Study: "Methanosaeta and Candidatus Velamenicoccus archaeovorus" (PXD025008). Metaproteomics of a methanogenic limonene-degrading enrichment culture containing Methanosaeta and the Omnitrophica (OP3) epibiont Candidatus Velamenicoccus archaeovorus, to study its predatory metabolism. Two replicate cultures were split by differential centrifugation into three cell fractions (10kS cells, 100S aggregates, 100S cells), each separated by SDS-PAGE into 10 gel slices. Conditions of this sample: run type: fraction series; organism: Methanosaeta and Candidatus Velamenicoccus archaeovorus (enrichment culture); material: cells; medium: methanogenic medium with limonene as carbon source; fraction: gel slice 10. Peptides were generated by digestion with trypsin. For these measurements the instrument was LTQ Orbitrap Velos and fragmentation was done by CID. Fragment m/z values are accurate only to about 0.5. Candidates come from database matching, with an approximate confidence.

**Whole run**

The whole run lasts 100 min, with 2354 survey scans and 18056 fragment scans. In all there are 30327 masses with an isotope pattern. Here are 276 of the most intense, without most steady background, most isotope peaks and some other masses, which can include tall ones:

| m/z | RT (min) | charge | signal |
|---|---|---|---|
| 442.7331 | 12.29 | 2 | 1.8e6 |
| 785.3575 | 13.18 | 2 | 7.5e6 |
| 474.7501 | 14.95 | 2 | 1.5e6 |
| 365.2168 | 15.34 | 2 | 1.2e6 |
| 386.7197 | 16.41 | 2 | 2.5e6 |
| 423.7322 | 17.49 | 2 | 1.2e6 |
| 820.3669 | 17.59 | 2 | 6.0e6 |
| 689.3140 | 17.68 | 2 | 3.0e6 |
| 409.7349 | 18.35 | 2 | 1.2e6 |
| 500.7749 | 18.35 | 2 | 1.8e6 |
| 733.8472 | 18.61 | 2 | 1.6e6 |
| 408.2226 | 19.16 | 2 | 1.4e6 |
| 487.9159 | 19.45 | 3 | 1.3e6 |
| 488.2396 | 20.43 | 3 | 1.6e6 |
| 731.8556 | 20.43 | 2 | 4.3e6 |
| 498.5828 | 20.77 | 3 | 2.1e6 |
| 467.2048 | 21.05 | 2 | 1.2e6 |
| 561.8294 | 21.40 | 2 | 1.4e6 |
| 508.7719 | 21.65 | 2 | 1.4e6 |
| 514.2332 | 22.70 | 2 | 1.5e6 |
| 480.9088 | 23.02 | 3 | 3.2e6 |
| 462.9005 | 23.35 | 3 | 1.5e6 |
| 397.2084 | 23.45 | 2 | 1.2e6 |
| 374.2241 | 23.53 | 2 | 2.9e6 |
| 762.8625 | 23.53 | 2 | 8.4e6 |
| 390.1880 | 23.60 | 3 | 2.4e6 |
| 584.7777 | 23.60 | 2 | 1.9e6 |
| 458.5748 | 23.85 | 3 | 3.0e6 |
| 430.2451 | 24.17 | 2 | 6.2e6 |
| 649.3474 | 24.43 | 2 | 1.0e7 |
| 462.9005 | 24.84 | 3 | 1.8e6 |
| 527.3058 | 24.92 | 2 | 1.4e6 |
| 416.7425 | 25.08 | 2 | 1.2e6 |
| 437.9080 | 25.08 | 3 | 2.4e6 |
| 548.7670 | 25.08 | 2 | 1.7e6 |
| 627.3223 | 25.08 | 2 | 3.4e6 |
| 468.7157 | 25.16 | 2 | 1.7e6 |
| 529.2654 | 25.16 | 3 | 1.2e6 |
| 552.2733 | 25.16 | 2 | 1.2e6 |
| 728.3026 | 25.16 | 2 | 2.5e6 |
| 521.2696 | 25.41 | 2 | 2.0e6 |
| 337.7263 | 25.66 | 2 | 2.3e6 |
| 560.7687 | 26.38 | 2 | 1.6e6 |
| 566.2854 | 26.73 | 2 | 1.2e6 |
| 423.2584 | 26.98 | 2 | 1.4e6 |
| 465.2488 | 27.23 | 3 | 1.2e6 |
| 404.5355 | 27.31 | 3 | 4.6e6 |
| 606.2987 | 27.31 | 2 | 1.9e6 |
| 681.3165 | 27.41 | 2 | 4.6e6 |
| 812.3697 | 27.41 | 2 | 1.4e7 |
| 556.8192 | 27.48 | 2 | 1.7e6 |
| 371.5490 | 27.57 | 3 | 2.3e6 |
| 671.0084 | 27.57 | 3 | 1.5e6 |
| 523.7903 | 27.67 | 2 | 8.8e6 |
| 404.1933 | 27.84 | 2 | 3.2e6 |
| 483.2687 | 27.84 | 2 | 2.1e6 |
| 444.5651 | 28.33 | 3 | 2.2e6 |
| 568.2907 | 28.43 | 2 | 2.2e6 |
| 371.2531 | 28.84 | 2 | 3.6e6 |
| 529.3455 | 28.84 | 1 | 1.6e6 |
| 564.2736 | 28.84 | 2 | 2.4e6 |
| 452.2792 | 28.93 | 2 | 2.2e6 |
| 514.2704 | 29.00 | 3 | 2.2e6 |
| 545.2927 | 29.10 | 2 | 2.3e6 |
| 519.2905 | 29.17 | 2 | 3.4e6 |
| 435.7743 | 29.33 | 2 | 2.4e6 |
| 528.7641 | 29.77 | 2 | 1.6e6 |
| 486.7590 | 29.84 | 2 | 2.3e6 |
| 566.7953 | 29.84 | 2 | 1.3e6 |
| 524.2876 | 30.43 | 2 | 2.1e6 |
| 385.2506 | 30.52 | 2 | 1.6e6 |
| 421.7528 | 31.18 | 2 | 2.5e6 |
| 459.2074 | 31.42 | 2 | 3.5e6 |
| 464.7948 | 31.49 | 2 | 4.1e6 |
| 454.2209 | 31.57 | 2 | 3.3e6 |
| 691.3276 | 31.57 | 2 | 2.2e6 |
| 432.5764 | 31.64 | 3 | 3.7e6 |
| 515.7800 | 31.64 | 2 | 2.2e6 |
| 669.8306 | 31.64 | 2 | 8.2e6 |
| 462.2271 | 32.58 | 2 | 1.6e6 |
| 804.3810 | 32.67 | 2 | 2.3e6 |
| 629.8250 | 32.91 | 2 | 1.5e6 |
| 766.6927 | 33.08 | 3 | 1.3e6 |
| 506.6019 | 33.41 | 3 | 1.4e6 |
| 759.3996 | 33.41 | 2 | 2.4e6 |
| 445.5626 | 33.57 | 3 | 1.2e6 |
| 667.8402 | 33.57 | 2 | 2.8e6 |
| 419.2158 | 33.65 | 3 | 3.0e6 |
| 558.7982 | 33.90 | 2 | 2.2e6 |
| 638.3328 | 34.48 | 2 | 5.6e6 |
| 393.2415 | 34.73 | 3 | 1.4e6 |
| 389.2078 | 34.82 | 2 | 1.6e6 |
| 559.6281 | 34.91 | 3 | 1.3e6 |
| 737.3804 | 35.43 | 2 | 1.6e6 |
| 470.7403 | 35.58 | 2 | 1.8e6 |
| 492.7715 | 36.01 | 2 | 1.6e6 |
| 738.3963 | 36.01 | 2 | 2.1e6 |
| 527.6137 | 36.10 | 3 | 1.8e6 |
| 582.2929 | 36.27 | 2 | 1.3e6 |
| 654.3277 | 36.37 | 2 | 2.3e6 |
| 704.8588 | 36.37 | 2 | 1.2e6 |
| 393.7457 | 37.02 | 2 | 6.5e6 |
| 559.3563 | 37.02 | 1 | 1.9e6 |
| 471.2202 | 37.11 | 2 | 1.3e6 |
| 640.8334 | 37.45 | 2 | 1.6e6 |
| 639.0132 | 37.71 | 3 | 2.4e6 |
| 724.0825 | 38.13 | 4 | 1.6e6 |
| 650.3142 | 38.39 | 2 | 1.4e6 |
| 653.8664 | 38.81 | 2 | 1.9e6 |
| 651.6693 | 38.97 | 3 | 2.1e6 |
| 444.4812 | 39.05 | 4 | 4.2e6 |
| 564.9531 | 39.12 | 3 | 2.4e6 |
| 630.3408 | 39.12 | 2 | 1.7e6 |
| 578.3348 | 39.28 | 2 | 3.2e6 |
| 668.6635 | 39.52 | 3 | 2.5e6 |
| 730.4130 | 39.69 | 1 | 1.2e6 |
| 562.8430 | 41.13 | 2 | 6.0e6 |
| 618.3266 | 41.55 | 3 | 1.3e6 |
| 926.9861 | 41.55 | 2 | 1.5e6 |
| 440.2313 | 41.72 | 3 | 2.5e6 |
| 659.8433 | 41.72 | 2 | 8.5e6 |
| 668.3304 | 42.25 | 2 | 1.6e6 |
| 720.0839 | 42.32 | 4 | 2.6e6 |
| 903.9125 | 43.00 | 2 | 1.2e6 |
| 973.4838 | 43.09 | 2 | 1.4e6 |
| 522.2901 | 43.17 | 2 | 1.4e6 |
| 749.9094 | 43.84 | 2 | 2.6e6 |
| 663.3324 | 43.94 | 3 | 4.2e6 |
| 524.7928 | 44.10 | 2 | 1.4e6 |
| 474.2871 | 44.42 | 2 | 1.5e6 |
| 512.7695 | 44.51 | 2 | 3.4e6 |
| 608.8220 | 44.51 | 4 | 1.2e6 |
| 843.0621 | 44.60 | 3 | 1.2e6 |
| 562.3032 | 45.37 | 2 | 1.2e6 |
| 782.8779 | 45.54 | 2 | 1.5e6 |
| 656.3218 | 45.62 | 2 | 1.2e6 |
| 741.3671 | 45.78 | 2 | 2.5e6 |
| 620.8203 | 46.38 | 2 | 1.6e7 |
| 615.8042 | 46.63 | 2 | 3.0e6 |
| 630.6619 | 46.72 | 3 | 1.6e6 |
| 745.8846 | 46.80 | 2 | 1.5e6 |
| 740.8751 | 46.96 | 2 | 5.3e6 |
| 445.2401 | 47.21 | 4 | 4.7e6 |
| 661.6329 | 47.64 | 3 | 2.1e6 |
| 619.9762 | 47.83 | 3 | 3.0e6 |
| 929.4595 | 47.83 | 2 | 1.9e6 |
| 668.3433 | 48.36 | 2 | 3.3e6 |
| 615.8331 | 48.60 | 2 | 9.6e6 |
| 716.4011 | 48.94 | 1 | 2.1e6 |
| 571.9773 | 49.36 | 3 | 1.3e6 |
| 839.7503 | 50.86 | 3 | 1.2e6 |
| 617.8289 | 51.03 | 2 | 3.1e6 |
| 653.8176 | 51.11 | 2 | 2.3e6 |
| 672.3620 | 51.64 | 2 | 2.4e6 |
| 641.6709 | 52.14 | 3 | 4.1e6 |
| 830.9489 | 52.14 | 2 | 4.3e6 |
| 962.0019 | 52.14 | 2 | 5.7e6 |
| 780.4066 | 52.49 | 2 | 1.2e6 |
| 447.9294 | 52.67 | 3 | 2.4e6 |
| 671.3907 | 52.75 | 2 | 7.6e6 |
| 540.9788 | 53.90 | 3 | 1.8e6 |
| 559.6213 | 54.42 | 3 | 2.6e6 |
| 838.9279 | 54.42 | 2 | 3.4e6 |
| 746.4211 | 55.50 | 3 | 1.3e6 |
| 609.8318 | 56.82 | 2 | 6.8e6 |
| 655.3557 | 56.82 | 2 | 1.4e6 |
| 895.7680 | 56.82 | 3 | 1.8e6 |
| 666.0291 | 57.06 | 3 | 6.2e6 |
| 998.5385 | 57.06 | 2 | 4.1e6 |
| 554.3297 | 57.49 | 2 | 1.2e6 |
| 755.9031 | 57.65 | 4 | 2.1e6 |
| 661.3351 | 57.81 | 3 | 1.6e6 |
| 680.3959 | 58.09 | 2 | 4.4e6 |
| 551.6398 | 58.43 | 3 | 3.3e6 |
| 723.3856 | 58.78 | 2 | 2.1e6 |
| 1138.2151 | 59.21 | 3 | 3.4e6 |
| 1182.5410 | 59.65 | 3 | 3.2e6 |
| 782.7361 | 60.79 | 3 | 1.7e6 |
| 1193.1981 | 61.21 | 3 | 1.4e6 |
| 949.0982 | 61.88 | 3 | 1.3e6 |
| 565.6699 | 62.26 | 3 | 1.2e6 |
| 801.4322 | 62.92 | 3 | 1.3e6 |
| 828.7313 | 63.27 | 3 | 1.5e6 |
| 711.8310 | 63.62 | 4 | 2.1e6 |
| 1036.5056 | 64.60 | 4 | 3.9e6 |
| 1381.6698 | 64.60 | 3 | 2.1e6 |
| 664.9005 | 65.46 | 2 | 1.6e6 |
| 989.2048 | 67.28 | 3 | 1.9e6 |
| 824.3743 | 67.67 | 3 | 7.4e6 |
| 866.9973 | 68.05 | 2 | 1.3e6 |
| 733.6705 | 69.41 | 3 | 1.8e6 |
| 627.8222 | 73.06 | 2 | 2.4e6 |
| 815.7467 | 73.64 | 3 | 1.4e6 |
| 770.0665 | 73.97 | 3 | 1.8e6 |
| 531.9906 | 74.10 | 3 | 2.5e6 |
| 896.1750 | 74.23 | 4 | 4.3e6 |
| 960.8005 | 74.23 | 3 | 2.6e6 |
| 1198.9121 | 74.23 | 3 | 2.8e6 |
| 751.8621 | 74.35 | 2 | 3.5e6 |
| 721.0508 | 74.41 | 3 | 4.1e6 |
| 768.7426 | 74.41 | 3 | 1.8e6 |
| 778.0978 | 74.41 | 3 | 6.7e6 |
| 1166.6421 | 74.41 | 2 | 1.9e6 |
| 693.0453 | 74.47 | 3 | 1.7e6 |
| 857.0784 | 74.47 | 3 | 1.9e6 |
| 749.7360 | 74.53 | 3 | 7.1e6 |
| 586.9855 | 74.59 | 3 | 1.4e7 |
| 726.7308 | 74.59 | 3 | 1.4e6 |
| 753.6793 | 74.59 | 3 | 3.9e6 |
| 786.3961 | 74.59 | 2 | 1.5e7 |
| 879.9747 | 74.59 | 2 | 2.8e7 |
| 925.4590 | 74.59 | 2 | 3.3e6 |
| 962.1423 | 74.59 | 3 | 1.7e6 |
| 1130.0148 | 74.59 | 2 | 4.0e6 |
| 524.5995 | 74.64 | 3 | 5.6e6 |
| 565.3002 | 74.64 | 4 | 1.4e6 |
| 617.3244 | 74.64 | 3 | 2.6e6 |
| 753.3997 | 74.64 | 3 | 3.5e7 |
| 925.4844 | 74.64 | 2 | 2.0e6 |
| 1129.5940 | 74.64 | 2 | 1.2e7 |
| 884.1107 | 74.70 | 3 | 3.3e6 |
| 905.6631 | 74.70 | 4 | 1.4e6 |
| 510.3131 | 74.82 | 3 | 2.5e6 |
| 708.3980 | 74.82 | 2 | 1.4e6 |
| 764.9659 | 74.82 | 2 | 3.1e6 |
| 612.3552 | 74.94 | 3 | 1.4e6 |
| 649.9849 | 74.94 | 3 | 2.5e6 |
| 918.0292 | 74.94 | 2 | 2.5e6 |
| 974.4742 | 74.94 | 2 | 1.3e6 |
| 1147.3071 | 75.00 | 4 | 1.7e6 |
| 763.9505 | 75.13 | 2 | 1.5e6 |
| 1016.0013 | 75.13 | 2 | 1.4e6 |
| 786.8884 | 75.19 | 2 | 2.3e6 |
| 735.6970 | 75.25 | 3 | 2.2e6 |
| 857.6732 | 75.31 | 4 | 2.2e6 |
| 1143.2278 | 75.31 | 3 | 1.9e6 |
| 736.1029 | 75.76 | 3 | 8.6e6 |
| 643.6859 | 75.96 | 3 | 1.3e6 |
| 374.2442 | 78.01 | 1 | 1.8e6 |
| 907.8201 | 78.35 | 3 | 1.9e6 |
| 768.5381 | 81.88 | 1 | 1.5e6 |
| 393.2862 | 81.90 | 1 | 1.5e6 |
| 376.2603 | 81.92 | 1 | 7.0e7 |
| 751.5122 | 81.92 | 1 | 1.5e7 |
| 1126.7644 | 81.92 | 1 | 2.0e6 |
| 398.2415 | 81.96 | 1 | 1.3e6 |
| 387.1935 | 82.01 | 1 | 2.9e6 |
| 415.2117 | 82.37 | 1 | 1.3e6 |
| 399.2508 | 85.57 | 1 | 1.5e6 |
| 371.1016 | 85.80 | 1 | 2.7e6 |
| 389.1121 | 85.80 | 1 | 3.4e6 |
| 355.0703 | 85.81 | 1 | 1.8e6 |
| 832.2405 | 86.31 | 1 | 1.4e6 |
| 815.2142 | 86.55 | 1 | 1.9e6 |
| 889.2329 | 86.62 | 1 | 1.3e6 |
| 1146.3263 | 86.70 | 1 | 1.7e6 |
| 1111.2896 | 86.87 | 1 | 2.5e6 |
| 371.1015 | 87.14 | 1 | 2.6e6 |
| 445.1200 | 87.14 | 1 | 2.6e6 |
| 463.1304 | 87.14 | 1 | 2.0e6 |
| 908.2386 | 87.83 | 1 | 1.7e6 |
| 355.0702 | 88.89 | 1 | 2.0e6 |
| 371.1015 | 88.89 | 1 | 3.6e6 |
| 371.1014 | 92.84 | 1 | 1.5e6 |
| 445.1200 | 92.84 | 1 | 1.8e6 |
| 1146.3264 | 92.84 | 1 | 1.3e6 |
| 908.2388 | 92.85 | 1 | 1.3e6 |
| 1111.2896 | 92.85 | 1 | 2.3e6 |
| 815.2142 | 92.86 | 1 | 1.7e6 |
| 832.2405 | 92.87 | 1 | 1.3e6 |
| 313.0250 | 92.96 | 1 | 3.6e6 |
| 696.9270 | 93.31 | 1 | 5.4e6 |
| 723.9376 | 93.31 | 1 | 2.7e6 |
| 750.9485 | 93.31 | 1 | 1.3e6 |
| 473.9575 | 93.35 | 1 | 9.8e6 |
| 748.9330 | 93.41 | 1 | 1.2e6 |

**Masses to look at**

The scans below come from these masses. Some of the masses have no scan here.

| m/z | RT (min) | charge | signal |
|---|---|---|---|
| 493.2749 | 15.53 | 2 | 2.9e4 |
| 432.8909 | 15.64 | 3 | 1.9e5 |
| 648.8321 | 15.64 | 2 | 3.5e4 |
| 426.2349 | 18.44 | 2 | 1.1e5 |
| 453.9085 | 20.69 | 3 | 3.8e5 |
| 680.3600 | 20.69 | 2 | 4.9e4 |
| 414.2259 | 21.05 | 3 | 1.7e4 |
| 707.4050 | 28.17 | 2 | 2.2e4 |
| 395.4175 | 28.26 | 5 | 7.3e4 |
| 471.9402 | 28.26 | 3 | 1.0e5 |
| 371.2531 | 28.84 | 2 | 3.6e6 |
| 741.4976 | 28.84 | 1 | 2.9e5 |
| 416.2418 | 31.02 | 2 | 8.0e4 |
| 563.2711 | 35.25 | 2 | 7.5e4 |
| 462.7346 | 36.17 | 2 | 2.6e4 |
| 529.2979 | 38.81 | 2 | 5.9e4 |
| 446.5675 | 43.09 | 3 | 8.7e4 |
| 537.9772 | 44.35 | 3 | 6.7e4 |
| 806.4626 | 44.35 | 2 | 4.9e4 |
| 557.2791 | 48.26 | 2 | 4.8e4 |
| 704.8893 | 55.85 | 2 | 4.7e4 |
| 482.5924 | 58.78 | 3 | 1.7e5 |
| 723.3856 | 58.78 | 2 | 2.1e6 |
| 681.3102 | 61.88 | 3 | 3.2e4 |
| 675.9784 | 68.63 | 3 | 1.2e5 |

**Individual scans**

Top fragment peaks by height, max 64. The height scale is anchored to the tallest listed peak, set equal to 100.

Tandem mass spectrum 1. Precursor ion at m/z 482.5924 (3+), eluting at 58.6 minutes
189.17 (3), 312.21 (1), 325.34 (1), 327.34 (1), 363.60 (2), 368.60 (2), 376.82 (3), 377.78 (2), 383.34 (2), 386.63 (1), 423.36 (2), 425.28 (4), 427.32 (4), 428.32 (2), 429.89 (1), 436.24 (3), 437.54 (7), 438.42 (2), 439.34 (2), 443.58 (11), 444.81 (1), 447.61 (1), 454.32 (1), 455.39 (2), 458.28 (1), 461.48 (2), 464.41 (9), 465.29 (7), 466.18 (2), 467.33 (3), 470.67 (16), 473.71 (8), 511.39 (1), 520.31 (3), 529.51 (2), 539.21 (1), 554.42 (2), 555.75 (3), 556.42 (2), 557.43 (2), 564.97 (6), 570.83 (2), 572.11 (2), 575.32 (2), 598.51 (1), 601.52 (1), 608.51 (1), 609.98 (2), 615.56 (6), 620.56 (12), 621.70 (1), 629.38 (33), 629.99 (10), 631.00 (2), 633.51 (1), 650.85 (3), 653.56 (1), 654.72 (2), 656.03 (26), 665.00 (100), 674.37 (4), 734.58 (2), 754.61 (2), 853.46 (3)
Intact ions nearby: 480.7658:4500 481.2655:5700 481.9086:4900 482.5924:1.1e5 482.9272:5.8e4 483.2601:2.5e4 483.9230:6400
Best candidate: EFREPIVSVAEAV (very strong)
Peak labels: 189.17 y2; 427.32 b7-H2O 2+; 436.24 b7 2+; 470.67 b8-H2O 2+; 520.31 b9-H2O 2+; 529.51 b9 2+; 564.97 b10 2+; 620.56 b11-H2O 2+; 629.38 b11 2+; 656.03 b12-H2O 2+; 665.00 b12 2+; 674.37 y7; 853.46 b7-H2O

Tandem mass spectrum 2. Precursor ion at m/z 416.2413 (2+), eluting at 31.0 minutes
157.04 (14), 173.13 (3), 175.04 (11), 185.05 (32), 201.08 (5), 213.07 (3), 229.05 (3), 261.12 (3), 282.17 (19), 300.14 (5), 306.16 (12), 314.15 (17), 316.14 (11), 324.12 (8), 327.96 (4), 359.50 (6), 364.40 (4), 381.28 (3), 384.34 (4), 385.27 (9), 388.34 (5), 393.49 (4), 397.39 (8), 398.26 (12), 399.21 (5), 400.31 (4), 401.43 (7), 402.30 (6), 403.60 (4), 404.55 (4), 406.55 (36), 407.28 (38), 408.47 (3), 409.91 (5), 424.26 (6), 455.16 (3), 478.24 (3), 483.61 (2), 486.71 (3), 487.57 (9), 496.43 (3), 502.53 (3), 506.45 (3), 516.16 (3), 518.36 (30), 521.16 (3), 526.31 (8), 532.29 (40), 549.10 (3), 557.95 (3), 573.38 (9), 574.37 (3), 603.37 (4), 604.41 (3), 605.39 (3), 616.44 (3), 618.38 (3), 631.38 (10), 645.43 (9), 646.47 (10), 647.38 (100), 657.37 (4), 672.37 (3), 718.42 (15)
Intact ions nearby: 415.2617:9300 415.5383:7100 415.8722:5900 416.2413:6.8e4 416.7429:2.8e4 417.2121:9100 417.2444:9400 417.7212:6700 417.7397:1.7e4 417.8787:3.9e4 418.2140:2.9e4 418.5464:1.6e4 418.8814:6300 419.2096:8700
Best candidate: LAEVIMR (strong)
Peak labels: 157.04 a2 or y1-H2O; 175.04 y1; 185.05 b2; 306.16 y2; 314.15 b3; 385.27 a4; 407.28 precursor-H2O 2+; 518.36 y4; 526.31 b5; 647.38 y5; 657.37 b6; 718.42 y6

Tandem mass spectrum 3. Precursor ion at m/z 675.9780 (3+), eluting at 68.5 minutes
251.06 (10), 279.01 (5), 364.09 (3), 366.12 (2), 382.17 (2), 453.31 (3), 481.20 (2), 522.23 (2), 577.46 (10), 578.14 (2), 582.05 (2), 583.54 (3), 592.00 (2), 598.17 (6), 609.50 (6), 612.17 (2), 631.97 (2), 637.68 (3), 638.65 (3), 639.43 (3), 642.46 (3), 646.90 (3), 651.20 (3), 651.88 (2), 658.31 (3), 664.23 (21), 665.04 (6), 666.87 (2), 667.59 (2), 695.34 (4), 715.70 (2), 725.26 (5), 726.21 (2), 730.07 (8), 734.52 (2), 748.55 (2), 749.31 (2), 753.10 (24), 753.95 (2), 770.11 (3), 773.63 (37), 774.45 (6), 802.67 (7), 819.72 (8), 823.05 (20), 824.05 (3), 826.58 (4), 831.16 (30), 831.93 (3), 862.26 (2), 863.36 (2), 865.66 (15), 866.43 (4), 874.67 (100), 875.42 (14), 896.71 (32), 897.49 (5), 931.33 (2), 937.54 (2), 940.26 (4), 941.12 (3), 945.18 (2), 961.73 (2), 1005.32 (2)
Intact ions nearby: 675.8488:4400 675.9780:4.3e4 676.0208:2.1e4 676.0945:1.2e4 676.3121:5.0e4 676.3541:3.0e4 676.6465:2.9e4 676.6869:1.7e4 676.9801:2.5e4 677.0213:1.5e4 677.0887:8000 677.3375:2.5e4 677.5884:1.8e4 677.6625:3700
Best candidate: DYSGVDLIEHATFDNMAK (very strong)
Peak labels: 251.06 a2; 279.01 b2; 366.12 b3; 522.23 b5; 577.46 y16-H2O 3+; 578.14 y5; 695.34 y12 2+; 725.26 y6; 726.21 y6 M+1; 753.10 y13 2+; 773.63 b14-H2O 2+; 802.67 y14 2+; 831.16 y15 2+; 863.36 b8; 865.66 y16-H2O 2+; 874.67 y16 2+

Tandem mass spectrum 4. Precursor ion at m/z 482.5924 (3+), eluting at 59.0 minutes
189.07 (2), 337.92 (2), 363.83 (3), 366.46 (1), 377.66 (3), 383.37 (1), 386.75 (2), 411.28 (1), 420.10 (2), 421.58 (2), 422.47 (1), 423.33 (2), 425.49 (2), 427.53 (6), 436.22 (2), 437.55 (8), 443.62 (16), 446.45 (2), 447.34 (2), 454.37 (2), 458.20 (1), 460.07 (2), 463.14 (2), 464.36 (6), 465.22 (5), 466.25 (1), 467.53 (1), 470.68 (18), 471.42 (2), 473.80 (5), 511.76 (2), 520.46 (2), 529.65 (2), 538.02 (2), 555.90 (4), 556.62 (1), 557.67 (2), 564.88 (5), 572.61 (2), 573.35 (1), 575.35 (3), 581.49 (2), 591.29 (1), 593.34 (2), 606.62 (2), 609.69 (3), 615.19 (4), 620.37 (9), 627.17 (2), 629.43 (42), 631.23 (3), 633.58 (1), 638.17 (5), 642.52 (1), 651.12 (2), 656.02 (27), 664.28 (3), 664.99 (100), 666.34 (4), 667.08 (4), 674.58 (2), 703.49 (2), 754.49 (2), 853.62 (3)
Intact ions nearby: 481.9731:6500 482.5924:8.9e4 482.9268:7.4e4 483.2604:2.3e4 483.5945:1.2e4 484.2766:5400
Same precursor as scan 1 and at about the same time. Shared peaks include scan 1's b10 2+, b11 2+, b12 2+ and y2.
Best candidate: EFREPIVSVAEAV (very strong)
Peak labels: 189.07 y2; 470.68 b8-H2O 2+; 564.88 b10 2+; 575.35 y6; 620.37 b11-H2O 2+; 629.43 b11 2+; 656.02 b12-H2O 2+; 664.99 b12 2+

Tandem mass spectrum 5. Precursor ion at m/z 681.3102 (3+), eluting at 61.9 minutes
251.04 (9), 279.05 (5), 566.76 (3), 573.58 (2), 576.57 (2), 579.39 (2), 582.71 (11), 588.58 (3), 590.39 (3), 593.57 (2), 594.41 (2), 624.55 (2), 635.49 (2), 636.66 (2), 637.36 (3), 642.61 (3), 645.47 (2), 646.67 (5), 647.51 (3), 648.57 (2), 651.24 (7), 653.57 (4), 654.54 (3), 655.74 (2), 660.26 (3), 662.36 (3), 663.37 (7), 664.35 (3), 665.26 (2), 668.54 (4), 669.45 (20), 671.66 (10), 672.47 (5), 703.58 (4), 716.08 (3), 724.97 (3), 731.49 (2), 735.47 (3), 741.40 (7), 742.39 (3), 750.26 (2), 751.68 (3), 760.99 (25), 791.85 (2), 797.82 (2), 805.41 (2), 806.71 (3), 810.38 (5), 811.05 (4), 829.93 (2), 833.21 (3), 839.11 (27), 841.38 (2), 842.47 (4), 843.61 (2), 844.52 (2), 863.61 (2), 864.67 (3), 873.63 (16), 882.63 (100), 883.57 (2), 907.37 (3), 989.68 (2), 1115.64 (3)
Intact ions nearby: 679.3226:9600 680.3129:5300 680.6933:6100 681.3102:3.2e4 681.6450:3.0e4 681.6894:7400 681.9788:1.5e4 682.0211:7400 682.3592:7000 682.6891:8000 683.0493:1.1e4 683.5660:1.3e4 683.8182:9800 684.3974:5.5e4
Compared with scan 3, this peptide measures about 16.00 Da heavier. Shared peaks include scan 3's b2 and b8. Moved by the same mass, divided by the ion's charge: scan 3's y5 to 594.41, y6 to 741.40, y12 2+ to 703.58, y13 2+ to 760.99, y15 2+ to 839.11.
Best candidate: DYSGVDLIEHATFDNM(ox)AK (very strong)
Peak labels: 251.04 a2; 279.05 b2; 582.71 y16-H2O 3+; 590.39 y10 2+; 594.41 y5; 637.36 b6; 703.58 y12 2+; 724.97 b13 2+; 741.40 y6; 742.39 y6 M+1; 760.99 y13 2+; 839.11 y15 2+; 842.47 y7; 843.61 y7 M+1; 863.61 b8; 873.63 y16-H2O 2+; 882.63 y16 2+

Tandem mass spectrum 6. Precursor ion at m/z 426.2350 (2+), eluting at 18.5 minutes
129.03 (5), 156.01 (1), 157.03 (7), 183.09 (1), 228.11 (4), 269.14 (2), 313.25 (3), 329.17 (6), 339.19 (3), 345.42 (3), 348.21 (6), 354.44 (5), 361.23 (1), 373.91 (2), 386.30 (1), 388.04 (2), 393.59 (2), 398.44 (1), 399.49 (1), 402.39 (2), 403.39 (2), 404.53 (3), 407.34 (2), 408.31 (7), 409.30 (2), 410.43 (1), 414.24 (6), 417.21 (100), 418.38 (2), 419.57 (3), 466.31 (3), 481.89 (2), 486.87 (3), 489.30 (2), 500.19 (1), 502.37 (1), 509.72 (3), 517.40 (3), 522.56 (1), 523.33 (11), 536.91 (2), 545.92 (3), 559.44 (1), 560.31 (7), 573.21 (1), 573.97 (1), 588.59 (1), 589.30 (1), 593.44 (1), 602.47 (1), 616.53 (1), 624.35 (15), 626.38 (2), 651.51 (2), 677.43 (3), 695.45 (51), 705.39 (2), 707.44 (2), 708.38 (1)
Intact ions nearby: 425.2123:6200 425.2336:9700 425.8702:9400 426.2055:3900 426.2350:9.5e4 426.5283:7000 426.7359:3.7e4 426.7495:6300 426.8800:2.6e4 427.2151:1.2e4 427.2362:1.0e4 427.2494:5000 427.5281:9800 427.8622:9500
Best candidate: GVATGTFAK (very strong)
Peak labels: 157.03 b2; 228.11 b3; 329.17 b4; 417.21 precursor-H2O 2+; 466.31 y4; 523.33 y5; 624.35 y6; 695.45 y7

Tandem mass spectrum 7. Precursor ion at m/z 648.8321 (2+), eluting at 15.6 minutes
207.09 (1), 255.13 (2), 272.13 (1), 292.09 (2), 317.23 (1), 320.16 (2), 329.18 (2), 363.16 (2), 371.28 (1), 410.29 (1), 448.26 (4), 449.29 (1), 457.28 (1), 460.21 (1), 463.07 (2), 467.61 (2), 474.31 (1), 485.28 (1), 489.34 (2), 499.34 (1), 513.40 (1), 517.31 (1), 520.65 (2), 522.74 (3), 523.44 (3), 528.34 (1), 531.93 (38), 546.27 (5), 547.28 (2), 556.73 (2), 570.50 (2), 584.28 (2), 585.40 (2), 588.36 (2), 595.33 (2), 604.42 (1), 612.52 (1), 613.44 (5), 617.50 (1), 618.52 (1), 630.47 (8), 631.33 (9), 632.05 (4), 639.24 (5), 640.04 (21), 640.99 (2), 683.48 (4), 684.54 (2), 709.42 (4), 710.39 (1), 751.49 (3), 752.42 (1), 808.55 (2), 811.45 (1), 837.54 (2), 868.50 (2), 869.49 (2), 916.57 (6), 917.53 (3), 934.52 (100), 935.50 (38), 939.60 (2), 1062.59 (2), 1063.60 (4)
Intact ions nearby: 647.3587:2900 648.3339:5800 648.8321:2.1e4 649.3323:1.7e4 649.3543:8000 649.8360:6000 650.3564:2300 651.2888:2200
Best candidate: AYKPQYGPGTSK (very strong)
Peak labels: 489.34 y5; 531.93 y10 2+; 546.27 y6; 547.28 y6 M+1; 570.50 b5-H2O; 588.36 b5; 613.44 y11 2+; 640.04 precursor-H2O 2+; 709.42 y7; 710.39 y7 M+1; 751.49 b6; 752.42 b6 M+1; 837.54 y8; 916.57 y9-H2O; 934.52 y9; 935.50 y9 M+1; 1062.59 y10; 1063.60 b10

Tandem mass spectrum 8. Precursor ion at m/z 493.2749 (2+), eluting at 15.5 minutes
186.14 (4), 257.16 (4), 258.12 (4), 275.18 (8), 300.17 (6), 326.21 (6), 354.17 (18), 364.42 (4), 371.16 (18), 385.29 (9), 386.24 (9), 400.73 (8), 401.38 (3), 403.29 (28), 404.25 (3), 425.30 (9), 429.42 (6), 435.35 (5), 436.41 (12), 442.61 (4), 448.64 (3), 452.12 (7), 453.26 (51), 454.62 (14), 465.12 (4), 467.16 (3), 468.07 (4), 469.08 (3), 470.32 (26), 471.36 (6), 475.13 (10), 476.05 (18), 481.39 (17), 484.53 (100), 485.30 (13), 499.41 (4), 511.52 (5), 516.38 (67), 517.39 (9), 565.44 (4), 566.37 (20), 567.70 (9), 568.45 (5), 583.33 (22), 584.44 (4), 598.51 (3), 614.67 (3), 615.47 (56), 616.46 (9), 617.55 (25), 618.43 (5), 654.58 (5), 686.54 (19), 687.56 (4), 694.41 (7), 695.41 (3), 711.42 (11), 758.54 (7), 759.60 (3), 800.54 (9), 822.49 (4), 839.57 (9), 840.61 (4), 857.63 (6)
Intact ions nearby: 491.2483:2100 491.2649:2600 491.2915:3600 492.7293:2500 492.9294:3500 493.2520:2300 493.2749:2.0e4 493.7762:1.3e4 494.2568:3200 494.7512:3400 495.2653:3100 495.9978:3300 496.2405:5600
Best candidate: GGANAVLQQK (very strong)
Peak labels: 186.14 b3; 275.18 y2; 300.17 b4; 354.17 b5-NH3; 371.16 b5; 385.29 y3-H2O; 386.24 y3-NH3; 403.29 y3; 404.25 y3 M+1; 436.41 y8 2+; 453.26 b6-NH3; 470.32 b6; 471.36 b6 M+1; 484.53 precursor-H2O 2+; 499.41 y4-NH3; 516.38 y4; 517.39 y4 M+1; 565.44 b7-H2O; 566.37 b7-NH3; 583.33 b7; 584.44 b7 M+1; 598.51 y5-NH3; 615.47 y5; 616.46 y5 M+1; 686.54 y6; 687.56 y6 M+1; 694.41 b8-NH3; 695.41 b8-NH3 M+1; 711.42 b8; 800.54 y7; 822.49 b9-NH3; 839.57 b9; 840.61 b9 M+1

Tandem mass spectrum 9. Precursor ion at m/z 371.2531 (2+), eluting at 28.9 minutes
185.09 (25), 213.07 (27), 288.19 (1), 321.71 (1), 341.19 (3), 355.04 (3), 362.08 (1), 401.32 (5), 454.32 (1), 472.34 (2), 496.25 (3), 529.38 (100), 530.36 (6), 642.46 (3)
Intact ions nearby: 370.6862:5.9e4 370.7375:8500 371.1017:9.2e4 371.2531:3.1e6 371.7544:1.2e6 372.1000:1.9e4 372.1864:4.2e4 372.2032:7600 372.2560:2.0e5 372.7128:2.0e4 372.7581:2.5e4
Best candidate: VIGAIIR (very strong)
Peak labels: 185.09 a2; 213.07 b2; 288.19 y2; 341.19 b4; 401.32 y3; 472.34 y4; 529.38 y5; 530.36 y5 M+1; 642.46 y6

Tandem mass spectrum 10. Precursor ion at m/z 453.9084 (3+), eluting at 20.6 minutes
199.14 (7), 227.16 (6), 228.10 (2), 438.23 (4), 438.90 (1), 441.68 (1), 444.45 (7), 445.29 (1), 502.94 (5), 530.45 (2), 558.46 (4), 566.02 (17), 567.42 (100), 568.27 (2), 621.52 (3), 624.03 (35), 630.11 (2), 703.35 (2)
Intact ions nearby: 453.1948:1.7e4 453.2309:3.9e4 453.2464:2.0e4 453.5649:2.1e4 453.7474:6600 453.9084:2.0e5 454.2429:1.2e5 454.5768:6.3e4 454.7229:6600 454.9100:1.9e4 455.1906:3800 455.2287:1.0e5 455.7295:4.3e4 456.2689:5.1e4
Best candidate: ILEESRQEVEK (strong)
Peak labels: 199.14 a2; 227.16 b2; 438.23 y7 2+; 502.94 y8 2+; 558.46 y9-H2O 2+; 567.42 y9 2+; 624.03 y10 2+

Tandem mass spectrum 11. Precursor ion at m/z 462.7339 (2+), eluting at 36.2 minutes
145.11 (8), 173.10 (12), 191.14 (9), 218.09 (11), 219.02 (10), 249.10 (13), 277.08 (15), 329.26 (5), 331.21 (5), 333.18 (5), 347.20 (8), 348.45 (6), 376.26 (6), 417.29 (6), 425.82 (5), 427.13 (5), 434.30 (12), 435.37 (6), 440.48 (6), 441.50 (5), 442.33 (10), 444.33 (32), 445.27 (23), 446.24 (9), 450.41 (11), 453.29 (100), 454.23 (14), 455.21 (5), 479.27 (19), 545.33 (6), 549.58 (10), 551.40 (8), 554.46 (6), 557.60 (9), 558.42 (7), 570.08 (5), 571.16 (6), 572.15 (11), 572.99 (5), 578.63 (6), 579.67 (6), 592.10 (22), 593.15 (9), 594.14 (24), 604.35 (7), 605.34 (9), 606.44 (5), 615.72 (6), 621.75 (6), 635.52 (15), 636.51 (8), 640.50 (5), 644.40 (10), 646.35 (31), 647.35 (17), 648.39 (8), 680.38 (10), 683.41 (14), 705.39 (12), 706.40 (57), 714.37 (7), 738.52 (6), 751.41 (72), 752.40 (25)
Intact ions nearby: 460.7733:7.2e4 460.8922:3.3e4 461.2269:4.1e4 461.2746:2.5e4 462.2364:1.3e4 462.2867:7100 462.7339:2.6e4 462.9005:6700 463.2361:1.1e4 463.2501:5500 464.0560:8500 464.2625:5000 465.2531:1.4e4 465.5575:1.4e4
Best candidate: SMNLFNAK (strong)
Peak labels: 191.14 a2; 218.09 y2; 333.18 b3; 453.29 precursor-H2O 2+; 479.27 y4; 592.10 y5; 706.40 y6

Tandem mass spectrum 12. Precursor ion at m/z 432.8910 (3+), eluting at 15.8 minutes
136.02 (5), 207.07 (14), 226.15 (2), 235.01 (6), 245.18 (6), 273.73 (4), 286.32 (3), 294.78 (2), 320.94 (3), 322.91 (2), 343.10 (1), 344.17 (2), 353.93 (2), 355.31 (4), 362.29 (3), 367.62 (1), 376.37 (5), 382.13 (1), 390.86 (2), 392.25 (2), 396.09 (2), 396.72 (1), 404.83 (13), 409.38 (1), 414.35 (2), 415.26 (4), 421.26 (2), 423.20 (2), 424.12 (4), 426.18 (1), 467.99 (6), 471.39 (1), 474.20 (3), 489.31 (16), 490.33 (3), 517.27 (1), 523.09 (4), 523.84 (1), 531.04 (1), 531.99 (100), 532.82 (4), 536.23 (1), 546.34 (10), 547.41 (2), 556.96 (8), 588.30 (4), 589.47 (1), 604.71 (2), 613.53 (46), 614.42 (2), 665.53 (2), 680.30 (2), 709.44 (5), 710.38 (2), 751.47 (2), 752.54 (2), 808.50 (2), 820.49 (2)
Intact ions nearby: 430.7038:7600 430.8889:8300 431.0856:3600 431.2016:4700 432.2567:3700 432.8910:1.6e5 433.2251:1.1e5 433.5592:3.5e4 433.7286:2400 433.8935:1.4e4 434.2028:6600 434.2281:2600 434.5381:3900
The same neutral mass as scan 7, in a different charge state and at about the same time. Recurring here: that scan's b5, y5, y6, y7, y10 2+ and y11 2+.
Best candidate: AYKPQYGPGTSK (very strong)
Peak labels: 136.02 Y immonium; 207.07 a2; 235.01 b2; 245.18 y5 2+; 273.73 y6 2+; 355.31 y7 2+; 376.37 b6 2+; 404.83 b7 2+; 467.99 y9 2+; 489.31 y5; 490.33 y5 M+1; 531.99 y10 2+; 546.34 y6; 547.41 y6 M+1; 588.30 b5; 589.47 b5 M+1; 613.53 y11 2+; 709.44 y7; 710.38 y7 M+1

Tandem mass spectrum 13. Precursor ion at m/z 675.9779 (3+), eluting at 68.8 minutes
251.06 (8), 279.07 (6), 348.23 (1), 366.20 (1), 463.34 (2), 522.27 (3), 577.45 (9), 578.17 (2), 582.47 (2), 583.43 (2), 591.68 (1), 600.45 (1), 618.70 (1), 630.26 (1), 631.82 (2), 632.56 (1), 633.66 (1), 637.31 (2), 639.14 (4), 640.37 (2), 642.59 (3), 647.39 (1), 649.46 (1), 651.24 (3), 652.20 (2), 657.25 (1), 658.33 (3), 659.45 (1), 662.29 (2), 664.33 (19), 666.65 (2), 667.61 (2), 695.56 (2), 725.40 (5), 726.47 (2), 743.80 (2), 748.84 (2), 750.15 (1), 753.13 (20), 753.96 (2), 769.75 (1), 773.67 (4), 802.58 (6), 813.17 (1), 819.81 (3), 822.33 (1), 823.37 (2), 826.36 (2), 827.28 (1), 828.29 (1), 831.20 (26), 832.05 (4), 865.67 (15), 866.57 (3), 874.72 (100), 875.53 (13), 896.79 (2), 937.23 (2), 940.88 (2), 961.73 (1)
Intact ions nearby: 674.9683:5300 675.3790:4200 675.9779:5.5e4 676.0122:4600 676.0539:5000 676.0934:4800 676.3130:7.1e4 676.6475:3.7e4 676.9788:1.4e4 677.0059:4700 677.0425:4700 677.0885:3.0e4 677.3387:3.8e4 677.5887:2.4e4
The same precursor as scan 3 and at about the same time. Recurring here: that scan's b2, b5, y6, y12 2+, y13 2+, y14 2+, y15 2+ and y16 2+.
Best candidate: DYSGVDLIEHATFDNMAK (very strong)
Peak labels: 251.06 a2; 279.07 b2; 522.27 b5; 577.45 y16-H2O 3+; 583.43 y16 3+; 639.14 y11 2+; 695.56 y12 2+; 725.40 y6; 726.47 y6 M+1; 753.13 y13 2+; 802.58 y14 2+; 831.20 y15 2+; 865.67 y16-H2O 2+; 874.72 y16 2+

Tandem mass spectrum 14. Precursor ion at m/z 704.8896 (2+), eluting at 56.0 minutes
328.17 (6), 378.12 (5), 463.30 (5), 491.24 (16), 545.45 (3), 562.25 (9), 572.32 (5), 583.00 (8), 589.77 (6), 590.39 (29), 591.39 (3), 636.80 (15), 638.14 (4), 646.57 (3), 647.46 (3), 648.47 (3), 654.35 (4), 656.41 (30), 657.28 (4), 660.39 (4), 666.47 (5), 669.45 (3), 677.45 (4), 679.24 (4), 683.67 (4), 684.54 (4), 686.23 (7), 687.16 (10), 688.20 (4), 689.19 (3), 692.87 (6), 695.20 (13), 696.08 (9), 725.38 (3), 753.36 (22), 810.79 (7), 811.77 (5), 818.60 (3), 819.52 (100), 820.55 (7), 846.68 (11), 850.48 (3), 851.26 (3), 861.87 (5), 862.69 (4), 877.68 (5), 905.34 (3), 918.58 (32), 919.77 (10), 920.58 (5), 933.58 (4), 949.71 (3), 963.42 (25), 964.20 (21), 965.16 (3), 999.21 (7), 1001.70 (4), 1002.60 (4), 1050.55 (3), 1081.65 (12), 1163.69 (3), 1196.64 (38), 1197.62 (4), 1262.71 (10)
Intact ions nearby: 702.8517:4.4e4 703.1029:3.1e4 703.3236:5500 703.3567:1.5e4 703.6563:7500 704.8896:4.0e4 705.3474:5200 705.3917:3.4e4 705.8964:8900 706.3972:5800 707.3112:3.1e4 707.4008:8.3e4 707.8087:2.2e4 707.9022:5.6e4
Best candidate: LVDYVYPAELVK (very strong)
Peak labels: 328.17 b3; 463.30 a4; 491.24 b4; 562.25 a5; 572.32 b5-H2O; 590.39 b5; 591.39 b5 M+1; 656.41 y6; 657.28 y6 M+1; 725.38 a6; 753.36 b6; 819.52 y7; 820.55 y7 M+1; 850.48 b7; 918.58 y8; 919.77 y8 M+1; 1050.55 b9; 1081.65 y9; 1163.69 b10; 1196.64 y10; 1197.62 y10 M+1; 1262.71 b11

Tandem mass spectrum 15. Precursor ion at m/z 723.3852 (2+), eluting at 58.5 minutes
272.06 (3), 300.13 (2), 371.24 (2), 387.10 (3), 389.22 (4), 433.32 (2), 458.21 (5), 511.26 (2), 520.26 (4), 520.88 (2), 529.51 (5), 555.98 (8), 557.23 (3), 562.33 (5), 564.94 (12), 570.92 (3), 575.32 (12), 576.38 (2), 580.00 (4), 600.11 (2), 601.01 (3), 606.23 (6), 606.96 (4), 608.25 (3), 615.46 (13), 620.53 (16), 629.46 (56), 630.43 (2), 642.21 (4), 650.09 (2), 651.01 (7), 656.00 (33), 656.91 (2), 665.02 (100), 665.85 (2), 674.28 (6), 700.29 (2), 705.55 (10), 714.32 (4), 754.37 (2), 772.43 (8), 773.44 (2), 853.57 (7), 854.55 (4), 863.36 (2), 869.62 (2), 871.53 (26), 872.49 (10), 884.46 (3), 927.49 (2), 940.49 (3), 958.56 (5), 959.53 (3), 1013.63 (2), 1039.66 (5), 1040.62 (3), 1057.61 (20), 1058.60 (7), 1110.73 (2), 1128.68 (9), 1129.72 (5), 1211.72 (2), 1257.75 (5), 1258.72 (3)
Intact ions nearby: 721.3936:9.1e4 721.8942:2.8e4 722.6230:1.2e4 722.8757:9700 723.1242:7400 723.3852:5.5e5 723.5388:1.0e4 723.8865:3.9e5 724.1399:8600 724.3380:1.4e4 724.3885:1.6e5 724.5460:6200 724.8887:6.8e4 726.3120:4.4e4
Same neutral mass as scan 1, in a different charge state and at about the same time. Recurring here: that scan's b10 2+, b11 2+ and b12 2+.
Best candidate: EFREPIVSVAEAV (very strong)
Peak labels: 371.24 y4-H2O; 389.22 y4; 433.32 b3; 555.98 b10-H2O 2+; 562.33 b4; 564.94 b10 2+; 575.32 y6; 576.38 y6 M+1; 620.53 b11-H2O 2+; 629.46 b11 2+; 656.00 b12-H2O 2+; 665.02 b12 2+; 772.43 b6; 773.44 b6 M+1; 853.57 b7-H2O; 871.53 b7; 872.49 b7 M+1; 884.46 y9; 940.49 b8-H2O; 958.56 b8; 959.53 b8 M+1; 1039.66 b9-H2O; 1057.61 b9; 1058.60 b9 M+1; 1128.68 b10; 1129.72 b10 M+1; 1257.75 b11; 1258.72 b11 M+1

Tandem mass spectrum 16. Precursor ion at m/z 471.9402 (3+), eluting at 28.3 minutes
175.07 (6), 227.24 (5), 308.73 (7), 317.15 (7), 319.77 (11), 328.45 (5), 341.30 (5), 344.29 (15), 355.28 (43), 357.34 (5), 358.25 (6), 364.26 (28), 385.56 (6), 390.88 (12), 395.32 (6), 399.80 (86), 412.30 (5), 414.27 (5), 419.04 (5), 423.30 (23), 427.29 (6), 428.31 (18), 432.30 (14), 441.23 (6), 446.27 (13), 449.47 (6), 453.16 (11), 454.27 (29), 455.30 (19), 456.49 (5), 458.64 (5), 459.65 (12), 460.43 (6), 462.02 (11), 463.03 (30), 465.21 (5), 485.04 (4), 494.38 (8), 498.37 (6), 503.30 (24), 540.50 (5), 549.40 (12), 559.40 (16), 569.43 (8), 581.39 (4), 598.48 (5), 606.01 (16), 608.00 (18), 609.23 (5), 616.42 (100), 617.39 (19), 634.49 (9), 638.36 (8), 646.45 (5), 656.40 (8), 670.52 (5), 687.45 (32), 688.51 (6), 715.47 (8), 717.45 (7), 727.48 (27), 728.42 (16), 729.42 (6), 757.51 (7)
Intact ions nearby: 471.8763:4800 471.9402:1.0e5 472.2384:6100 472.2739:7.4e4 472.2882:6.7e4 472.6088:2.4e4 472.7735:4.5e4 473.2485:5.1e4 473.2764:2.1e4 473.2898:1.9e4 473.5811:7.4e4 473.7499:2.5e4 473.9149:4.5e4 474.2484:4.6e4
Best candidate: KAQVAASAAGLELGK (very strong)
Peak labels: 319.77 b7-H2O 2+; 344.29 y7 2+; 355.28 b8-H2O 2+; 364.26 b8 2+; 390.88 b9-H2O 2+; 399.80 b9 2+; 423.30 y9 2+; 427.29 b4; 428.31 b10 2+ or y4-H2O; 446.27 y4; 494.38 y11 2+; 498.37 b5; 549.40 b12 2+; 559.40 y5; 569.43 b6; 606.01 b13 2+; 608.00 y13 2+; 616.42 y6; 617.39 y6 M+1; 634.49 b14 2+ or y14-H2O 2+; 638.36 b7-H2O; 656.40 b7; 687.45 y7; 688.51 y7 M+1; 727.48 b8; 728.42 b8 M+1

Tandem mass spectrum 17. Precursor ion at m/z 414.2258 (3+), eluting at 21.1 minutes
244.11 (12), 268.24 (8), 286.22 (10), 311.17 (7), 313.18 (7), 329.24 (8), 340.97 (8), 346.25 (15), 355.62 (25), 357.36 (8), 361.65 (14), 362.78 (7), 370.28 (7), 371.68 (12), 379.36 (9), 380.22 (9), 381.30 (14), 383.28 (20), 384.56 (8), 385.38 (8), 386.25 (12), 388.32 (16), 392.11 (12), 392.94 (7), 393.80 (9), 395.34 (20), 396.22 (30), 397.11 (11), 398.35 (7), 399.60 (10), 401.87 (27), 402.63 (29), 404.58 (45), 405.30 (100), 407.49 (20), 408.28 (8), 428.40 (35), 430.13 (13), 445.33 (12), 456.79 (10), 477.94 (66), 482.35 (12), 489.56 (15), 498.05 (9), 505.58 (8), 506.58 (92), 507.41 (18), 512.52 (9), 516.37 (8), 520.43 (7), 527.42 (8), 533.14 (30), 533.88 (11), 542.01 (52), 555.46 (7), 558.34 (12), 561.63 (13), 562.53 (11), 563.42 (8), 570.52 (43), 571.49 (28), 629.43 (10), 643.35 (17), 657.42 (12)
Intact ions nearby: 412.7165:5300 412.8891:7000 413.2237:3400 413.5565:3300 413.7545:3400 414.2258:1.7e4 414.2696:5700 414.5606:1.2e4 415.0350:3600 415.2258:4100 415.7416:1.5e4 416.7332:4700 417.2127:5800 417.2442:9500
Best candidate: TGQVIEISHTR (weak)
Peak labels: 371.68 y6 2+ or b7 2+; 386.25 b4; 428.40 y7 2+; 477.94 y8 2+; 533.88 b10 2+; 542.01 y9 2+; 570.52 y10 2+

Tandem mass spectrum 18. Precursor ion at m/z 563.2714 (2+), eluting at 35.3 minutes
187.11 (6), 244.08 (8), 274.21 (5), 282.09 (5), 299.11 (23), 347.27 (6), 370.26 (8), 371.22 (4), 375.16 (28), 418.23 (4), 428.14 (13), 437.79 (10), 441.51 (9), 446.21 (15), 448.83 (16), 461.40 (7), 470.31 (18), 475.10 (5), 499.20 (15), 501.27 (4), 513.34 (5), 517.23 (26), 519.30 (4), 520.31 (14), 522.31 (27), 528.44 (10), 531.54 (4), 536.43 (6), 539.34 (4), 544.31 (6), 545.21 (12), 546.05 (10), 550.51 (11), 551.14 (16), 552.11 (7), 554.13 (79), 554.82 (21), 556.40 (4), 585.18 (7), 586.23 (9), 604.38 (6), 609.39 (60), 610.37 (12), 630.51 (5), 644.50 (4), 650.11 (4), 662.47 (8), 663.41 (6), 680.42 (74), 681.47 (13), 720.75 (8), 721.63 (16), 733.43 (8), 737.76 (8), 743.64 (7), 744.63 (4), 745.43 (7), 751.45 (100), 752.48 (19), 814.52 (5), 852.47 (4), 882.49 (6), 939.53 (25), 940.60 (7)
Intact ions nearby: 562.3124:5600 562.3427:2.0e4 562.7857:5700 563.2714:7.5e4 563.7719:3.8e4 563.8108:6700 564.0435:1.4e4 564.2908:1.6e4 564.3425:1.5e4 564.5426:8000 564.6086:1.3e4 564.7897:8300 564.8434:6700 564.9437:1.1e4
Best candidate: GEGMAASFTVR (very strong)
Peak labels: 187.11 b2; 244.08 b3; 274.21 y2; 347.27 a4; 375.16 b4; 418.23 a5; 428.14 b5-H2O; 446.21 b5; 470.31 y9 2+; 499.20 b6-H2O; 517.23 b6; 522.31 y4; 554.13 precursor-H2O 2+; 586.23 b7-H2O; 604.38 b7; 609.39 y5; 610.37 y5 M+1; 662.47 y6-H2O; 680.42 y6; 681.47 y6 M+1; 733.43 y7-H2O or b8-H2O; 751.45 y7; 752.48 y7 M+1; 852.47 b9; 882.49 y8; 939.53 y9; 940.60 y9 M+1

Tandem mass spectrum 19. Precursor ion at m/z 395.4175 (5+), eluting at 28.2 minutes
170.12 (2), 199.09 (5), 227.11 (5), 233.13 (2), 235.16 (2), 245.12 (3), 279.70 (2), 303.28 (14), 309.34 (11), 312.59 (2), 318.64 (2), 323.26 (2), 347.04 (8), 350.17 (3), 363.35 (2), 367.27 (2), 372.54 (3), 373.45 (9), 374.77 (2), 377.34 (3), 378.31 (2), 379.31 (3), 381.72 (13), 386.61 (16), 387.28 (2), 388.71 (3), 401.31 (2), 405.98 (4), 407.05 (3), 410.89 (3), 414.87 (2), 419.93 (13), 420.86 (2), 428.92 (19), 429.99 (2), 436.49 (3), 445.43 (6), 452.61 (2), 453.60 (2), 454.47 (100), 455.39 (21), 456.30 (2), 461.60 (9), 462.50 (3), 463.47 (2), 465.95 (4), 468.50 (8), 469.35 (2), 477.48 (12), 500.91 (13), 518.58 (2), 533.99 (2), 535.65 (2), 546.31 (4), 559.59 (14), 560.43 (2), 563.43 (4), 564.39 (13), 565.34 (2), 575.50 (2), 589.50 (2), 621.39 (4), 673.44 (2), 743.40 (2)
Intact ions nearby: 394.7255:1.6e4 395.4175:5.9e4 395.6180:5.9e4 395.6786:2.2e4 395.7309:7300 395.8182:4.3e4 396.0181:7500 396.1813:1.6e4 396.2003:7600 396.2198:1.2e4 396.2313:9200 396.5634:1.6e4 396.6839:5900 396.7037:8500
Best candidate: IGRIEDATPIPHDGTKPR (weak)
Peak labels: 309.34 b3-H2O; 373.45 y10 3+; 428.92 b8 2+; 454.47 y8 2+; 477.48 b9 2+; 559.59 y10 2+; 673.44 y6

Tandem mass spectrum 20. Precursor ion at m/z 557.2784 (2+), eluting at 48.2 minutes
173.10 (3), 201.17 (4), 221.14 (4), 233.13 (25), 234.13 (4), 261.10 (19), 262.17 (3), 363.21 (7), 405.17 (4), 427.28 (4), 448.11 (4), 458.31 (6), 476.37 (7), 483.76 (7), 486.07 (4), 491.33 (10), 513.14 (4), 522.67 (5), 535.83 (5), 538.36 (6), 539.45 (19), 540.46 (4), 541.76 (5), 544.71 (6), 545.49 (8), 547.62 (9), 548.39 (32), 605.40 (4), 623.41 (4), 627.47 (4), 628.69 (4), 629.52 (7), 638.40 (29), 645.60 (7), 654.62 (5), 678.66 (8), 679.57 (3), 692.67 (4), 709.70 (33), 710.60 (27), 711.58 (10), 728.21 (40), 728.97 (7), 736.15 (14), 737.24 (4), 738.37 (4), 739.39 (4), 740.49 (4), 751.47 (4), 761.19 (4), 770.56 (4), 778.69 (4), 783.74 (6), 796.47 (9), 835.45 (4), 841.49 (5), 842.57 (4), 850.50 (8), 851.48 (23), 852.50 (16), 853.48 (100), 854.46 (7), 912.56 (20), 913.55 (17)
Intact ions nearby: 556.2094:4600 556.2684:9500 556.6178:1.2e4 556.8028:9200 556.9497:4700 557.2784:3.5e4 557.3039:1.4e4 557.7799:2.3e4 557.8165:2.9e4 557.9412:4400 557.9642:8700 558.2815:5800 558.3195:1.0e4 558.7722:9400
Best candidate: FLGSAFQMGR (very strong)
Peak labels: 233.13 a2; 261.10 b2; 363.21 y3; 427.28 y8 2+; 458.31 b5-H2O; 476.37 b5; 491.33 y4; 548.39 precursor-H2O 2+; 605.40 b6-H2O; 623.41 b6; 638.40 y5; 751.47 b7; 796.47 y7; 835.45 y8-H2O; 853.48 y8

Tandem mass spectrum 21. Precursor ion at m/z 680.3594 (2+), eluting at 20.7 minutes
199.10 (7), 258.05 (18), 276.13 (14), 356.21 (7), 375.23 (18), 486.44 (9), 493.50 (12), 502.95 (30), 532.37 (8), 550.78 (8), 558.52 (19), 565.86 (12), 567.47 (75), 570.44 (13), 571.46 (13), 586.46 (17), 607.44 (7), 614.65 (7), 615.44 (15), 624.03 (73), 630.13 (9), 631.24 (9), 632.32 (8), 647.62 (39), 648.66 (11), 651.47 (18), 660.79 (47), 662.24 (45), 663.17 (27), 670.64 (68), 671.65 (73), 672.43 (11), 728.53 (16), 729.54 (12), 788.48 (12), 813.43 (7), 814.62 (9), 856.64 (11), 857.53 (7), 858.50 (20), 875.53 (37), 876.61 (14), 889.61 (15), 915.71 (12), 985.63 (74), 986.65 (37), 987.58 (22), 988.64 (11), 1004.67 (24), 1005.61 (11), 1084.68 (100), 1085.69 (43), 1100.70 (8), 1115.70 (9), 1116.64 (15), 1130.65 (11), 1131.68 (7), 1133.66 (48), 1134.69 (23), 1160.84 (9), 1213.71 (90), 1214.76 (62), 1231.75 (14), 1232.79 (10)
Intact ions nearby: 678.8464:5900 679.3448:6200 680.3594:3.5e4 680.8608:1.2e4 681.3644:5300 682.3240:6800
The same neutral mass as scan 10, at another charge and at about the same time. Shared peaks include scan 10's y8 2+, y9 2+ and y10 2+.
Best candidate: ILEESRQEVEK (very strong)
Peak labels: 276.13 y2; 356.21 b3; 375.23 y3; 486.44 y4-H2O; 493.50 b8 2+; 502.95 y8 2+; 558.52 y9-H2O 2+; 567.47 y9 2+; 607.44 b10 2+; 624.03 y10 2+; 671.65 precursor-H2O 2+; 728.53 b6; 788.48 y6; 856.64 b7; 858.50 y7-NH3; 875.53 y7; 876.61 y7 M+1; 985.63 b8; 986.65 b8 M+1; 1004.67 y8; 1005.61 y8 M+1; 1084.68 b9; 1085.69 b9 M+1; 1116.64 y9-NH3; 1133.66 y9; 1134.69 y9 M+1; 1213.71 b10; 1214.76 b10 M+1

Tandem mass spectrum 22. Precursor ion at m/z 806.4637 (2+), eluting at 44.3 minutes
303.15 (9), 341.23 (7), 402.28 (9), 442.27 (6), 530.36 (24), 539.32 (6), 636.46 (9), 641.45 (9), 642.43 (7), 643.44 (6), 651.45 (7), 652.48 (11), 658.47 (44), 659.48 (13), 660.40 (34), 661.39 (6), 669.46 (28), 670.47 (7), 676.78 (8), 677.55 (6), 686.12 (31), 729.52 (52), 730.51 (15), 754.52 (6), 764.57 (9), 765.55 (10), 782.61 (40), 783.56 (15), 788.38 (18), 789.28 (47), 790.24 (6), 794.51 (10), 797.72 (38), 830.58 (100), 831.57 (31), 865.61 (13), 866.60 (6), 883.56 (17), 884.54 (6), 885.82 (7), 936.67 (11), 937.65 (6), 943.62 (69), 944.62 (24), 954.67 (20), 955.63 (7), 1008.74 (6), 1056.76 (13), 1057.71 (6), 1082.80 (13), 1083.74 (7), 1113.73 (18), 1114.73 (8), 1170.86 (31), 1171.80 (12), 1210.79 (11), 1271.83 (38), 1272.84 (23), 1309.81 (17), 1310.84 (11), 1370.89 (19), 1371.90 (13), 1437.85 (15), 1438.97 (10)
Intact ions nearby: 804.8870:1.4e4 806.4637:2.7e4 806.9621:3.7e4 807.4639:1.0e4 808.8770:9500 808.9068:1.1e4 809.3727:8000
Best candidate: LQVTGGLLTAQQVQR (very strong)
Peak labels: 303.15 y2; 341.23 b3; 402.28 y3; 442.27 b4; 530.36 y4; 539.32 b6-NH3; 636.46 y12 2+; 641.45 y5-NH3 or a7; 651.45 b7-H2O; 652.48 b7-NH3; 658.47 y5; 659.48 y5 M+1; 669.46 b7; 670.47 b7 M+1; 686.12 y13 2+; 729.52 y6; 730.51 y6 M+1; 754.52 a8; 764.57 b8-H2O; 765.55 b8-NH3; 782.61 b8; 783.56 b8 M+1; 797.72 precursor-H2O 2+; 830.58 y7; 831.57 y7 M+1; 865.61 b9-H2O; 883.56 b9; 884.54 b9 M+1; 936.67 b10-H2O; 943.62 y8; 944.62 y8 M+1; 954.67 b10; 955.63 b10 M+1; 1056.76 y9; 1057.71 y9 M+1; 1082.80 b11; 1083.74 b11 M+1; 1113.73 y10; 1114.73 y10 M+1; 1170.86 y11; 1171.80 y11 M+1; 1210.79 b12; 1271.83 y12; 1272.84 y12 M+1; 1309.81 b13; 1310.84 b13 M+1; 1370.89 y13; 1371.90 y13 M+1; 1437.85 b14; 1438.97 b14 M+1

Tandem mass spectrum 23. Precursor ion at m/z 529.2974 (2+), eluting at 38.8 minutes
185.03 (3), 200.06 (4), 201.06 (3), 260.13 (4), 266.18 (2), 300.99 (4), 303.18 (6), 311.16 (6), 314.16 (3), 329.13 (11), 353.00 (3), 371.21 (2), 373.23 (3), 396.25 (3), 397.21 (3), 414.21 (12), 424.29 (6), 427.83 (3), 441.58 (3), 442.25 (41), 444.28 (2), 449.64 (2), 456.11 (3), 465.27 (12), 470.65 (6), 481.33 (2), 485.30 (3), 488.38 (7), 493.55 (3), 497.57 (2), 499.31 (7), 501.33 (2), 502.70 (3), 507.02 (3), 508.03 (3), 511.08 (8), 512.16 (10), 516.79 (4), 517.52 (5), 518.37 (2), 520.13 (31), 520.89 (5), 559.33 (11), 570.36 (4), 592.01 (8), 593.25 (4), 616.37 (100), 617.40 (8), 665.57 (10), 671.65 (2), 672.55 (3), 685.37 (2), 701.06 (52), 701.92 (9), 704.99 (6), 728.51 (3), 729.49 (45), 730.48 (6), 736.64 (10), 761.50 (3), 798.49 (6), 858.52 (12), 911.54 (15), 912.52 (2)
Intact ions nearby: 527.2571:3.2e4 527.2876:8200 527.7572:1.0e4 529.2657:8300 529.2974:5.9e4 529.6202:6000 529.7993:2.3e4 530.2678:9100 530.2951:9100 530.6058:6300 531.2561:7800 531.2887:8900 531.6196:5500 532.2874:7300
Best candidate: AGAELGADIIK (very strong)
Peak labels: 200.06 b3; 260.13 y2; 311.16 b4-H2O; 329.13 b4; 373.23 y3; 414.21 a5; 424.29 b5-H2O; 442.25 b5; 465.27 y9 2+; 481.33 b6-H2O; 488.38 y4; 499.31 b6; 520.13 precursor-H2O 2+; 559.33 y5; 570.36 b7; 616.37 y6; 617.40 y6 M+1; 685.37 b8; 729.49 y7; 730.48 y7 M+1; 798.49 b9; 858.52 y8; 911.54 b10

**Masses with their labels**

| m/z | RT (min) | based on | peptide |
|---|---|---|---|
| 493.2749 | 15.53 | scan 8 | GGANAVLQQK |
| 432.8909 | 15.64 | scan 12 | AYKPQYGPGTSK |
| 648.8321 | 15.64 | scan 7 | AYKPQYGPGTSK |
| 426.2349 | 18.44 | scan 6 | GVATGTFAK |
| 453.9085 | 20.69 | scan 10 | ILEESRQEVEK |
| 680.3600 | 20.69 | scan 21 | ILEESRQEVEK |
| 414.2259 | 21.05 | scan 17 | TGQVIEISHTR (uncertain) |
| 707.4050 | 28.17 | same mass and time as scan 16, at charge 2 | KAQVAASAAGLELGK |
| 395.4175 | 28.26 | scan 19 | IGRIEDATPIPHDGTKPR (uncertain) |
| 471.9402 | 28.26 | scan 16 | KAQVAASAAGLELGK |
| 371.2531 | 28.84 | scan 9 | VIGAIIR |
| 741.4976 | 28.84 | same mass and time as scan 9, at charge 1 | VIGAIIR |
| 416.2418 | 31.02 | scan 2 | LAEVIMR |
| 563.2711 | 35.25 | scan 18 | GEGMAASFTVR |
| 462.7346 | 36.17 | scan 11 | SMNLFNAK |
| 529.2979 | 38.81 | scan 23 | AGAELGADIIK |
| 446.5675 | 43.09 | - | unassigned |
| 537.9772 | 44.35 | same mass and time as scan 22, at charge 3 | LQVTGGLLTAQQVQR |
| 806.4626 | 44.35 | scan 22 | LQVTGGLLTAQQVQR |
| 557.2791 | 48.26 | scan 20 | FLGSAFQMGR |
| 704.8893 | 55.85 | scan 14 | LVDYVYPAELVK |
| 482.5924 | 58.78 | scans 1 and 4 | EFREPIVSVAEAV |
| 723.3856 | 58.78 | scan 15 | EFREPIVSVAEAV |
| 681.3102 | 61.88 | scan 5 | DYSGVDLIEHATFDNM(ox)AK |
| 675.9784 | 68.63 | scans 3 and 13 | DYSGVDLIEHATFDNMAK |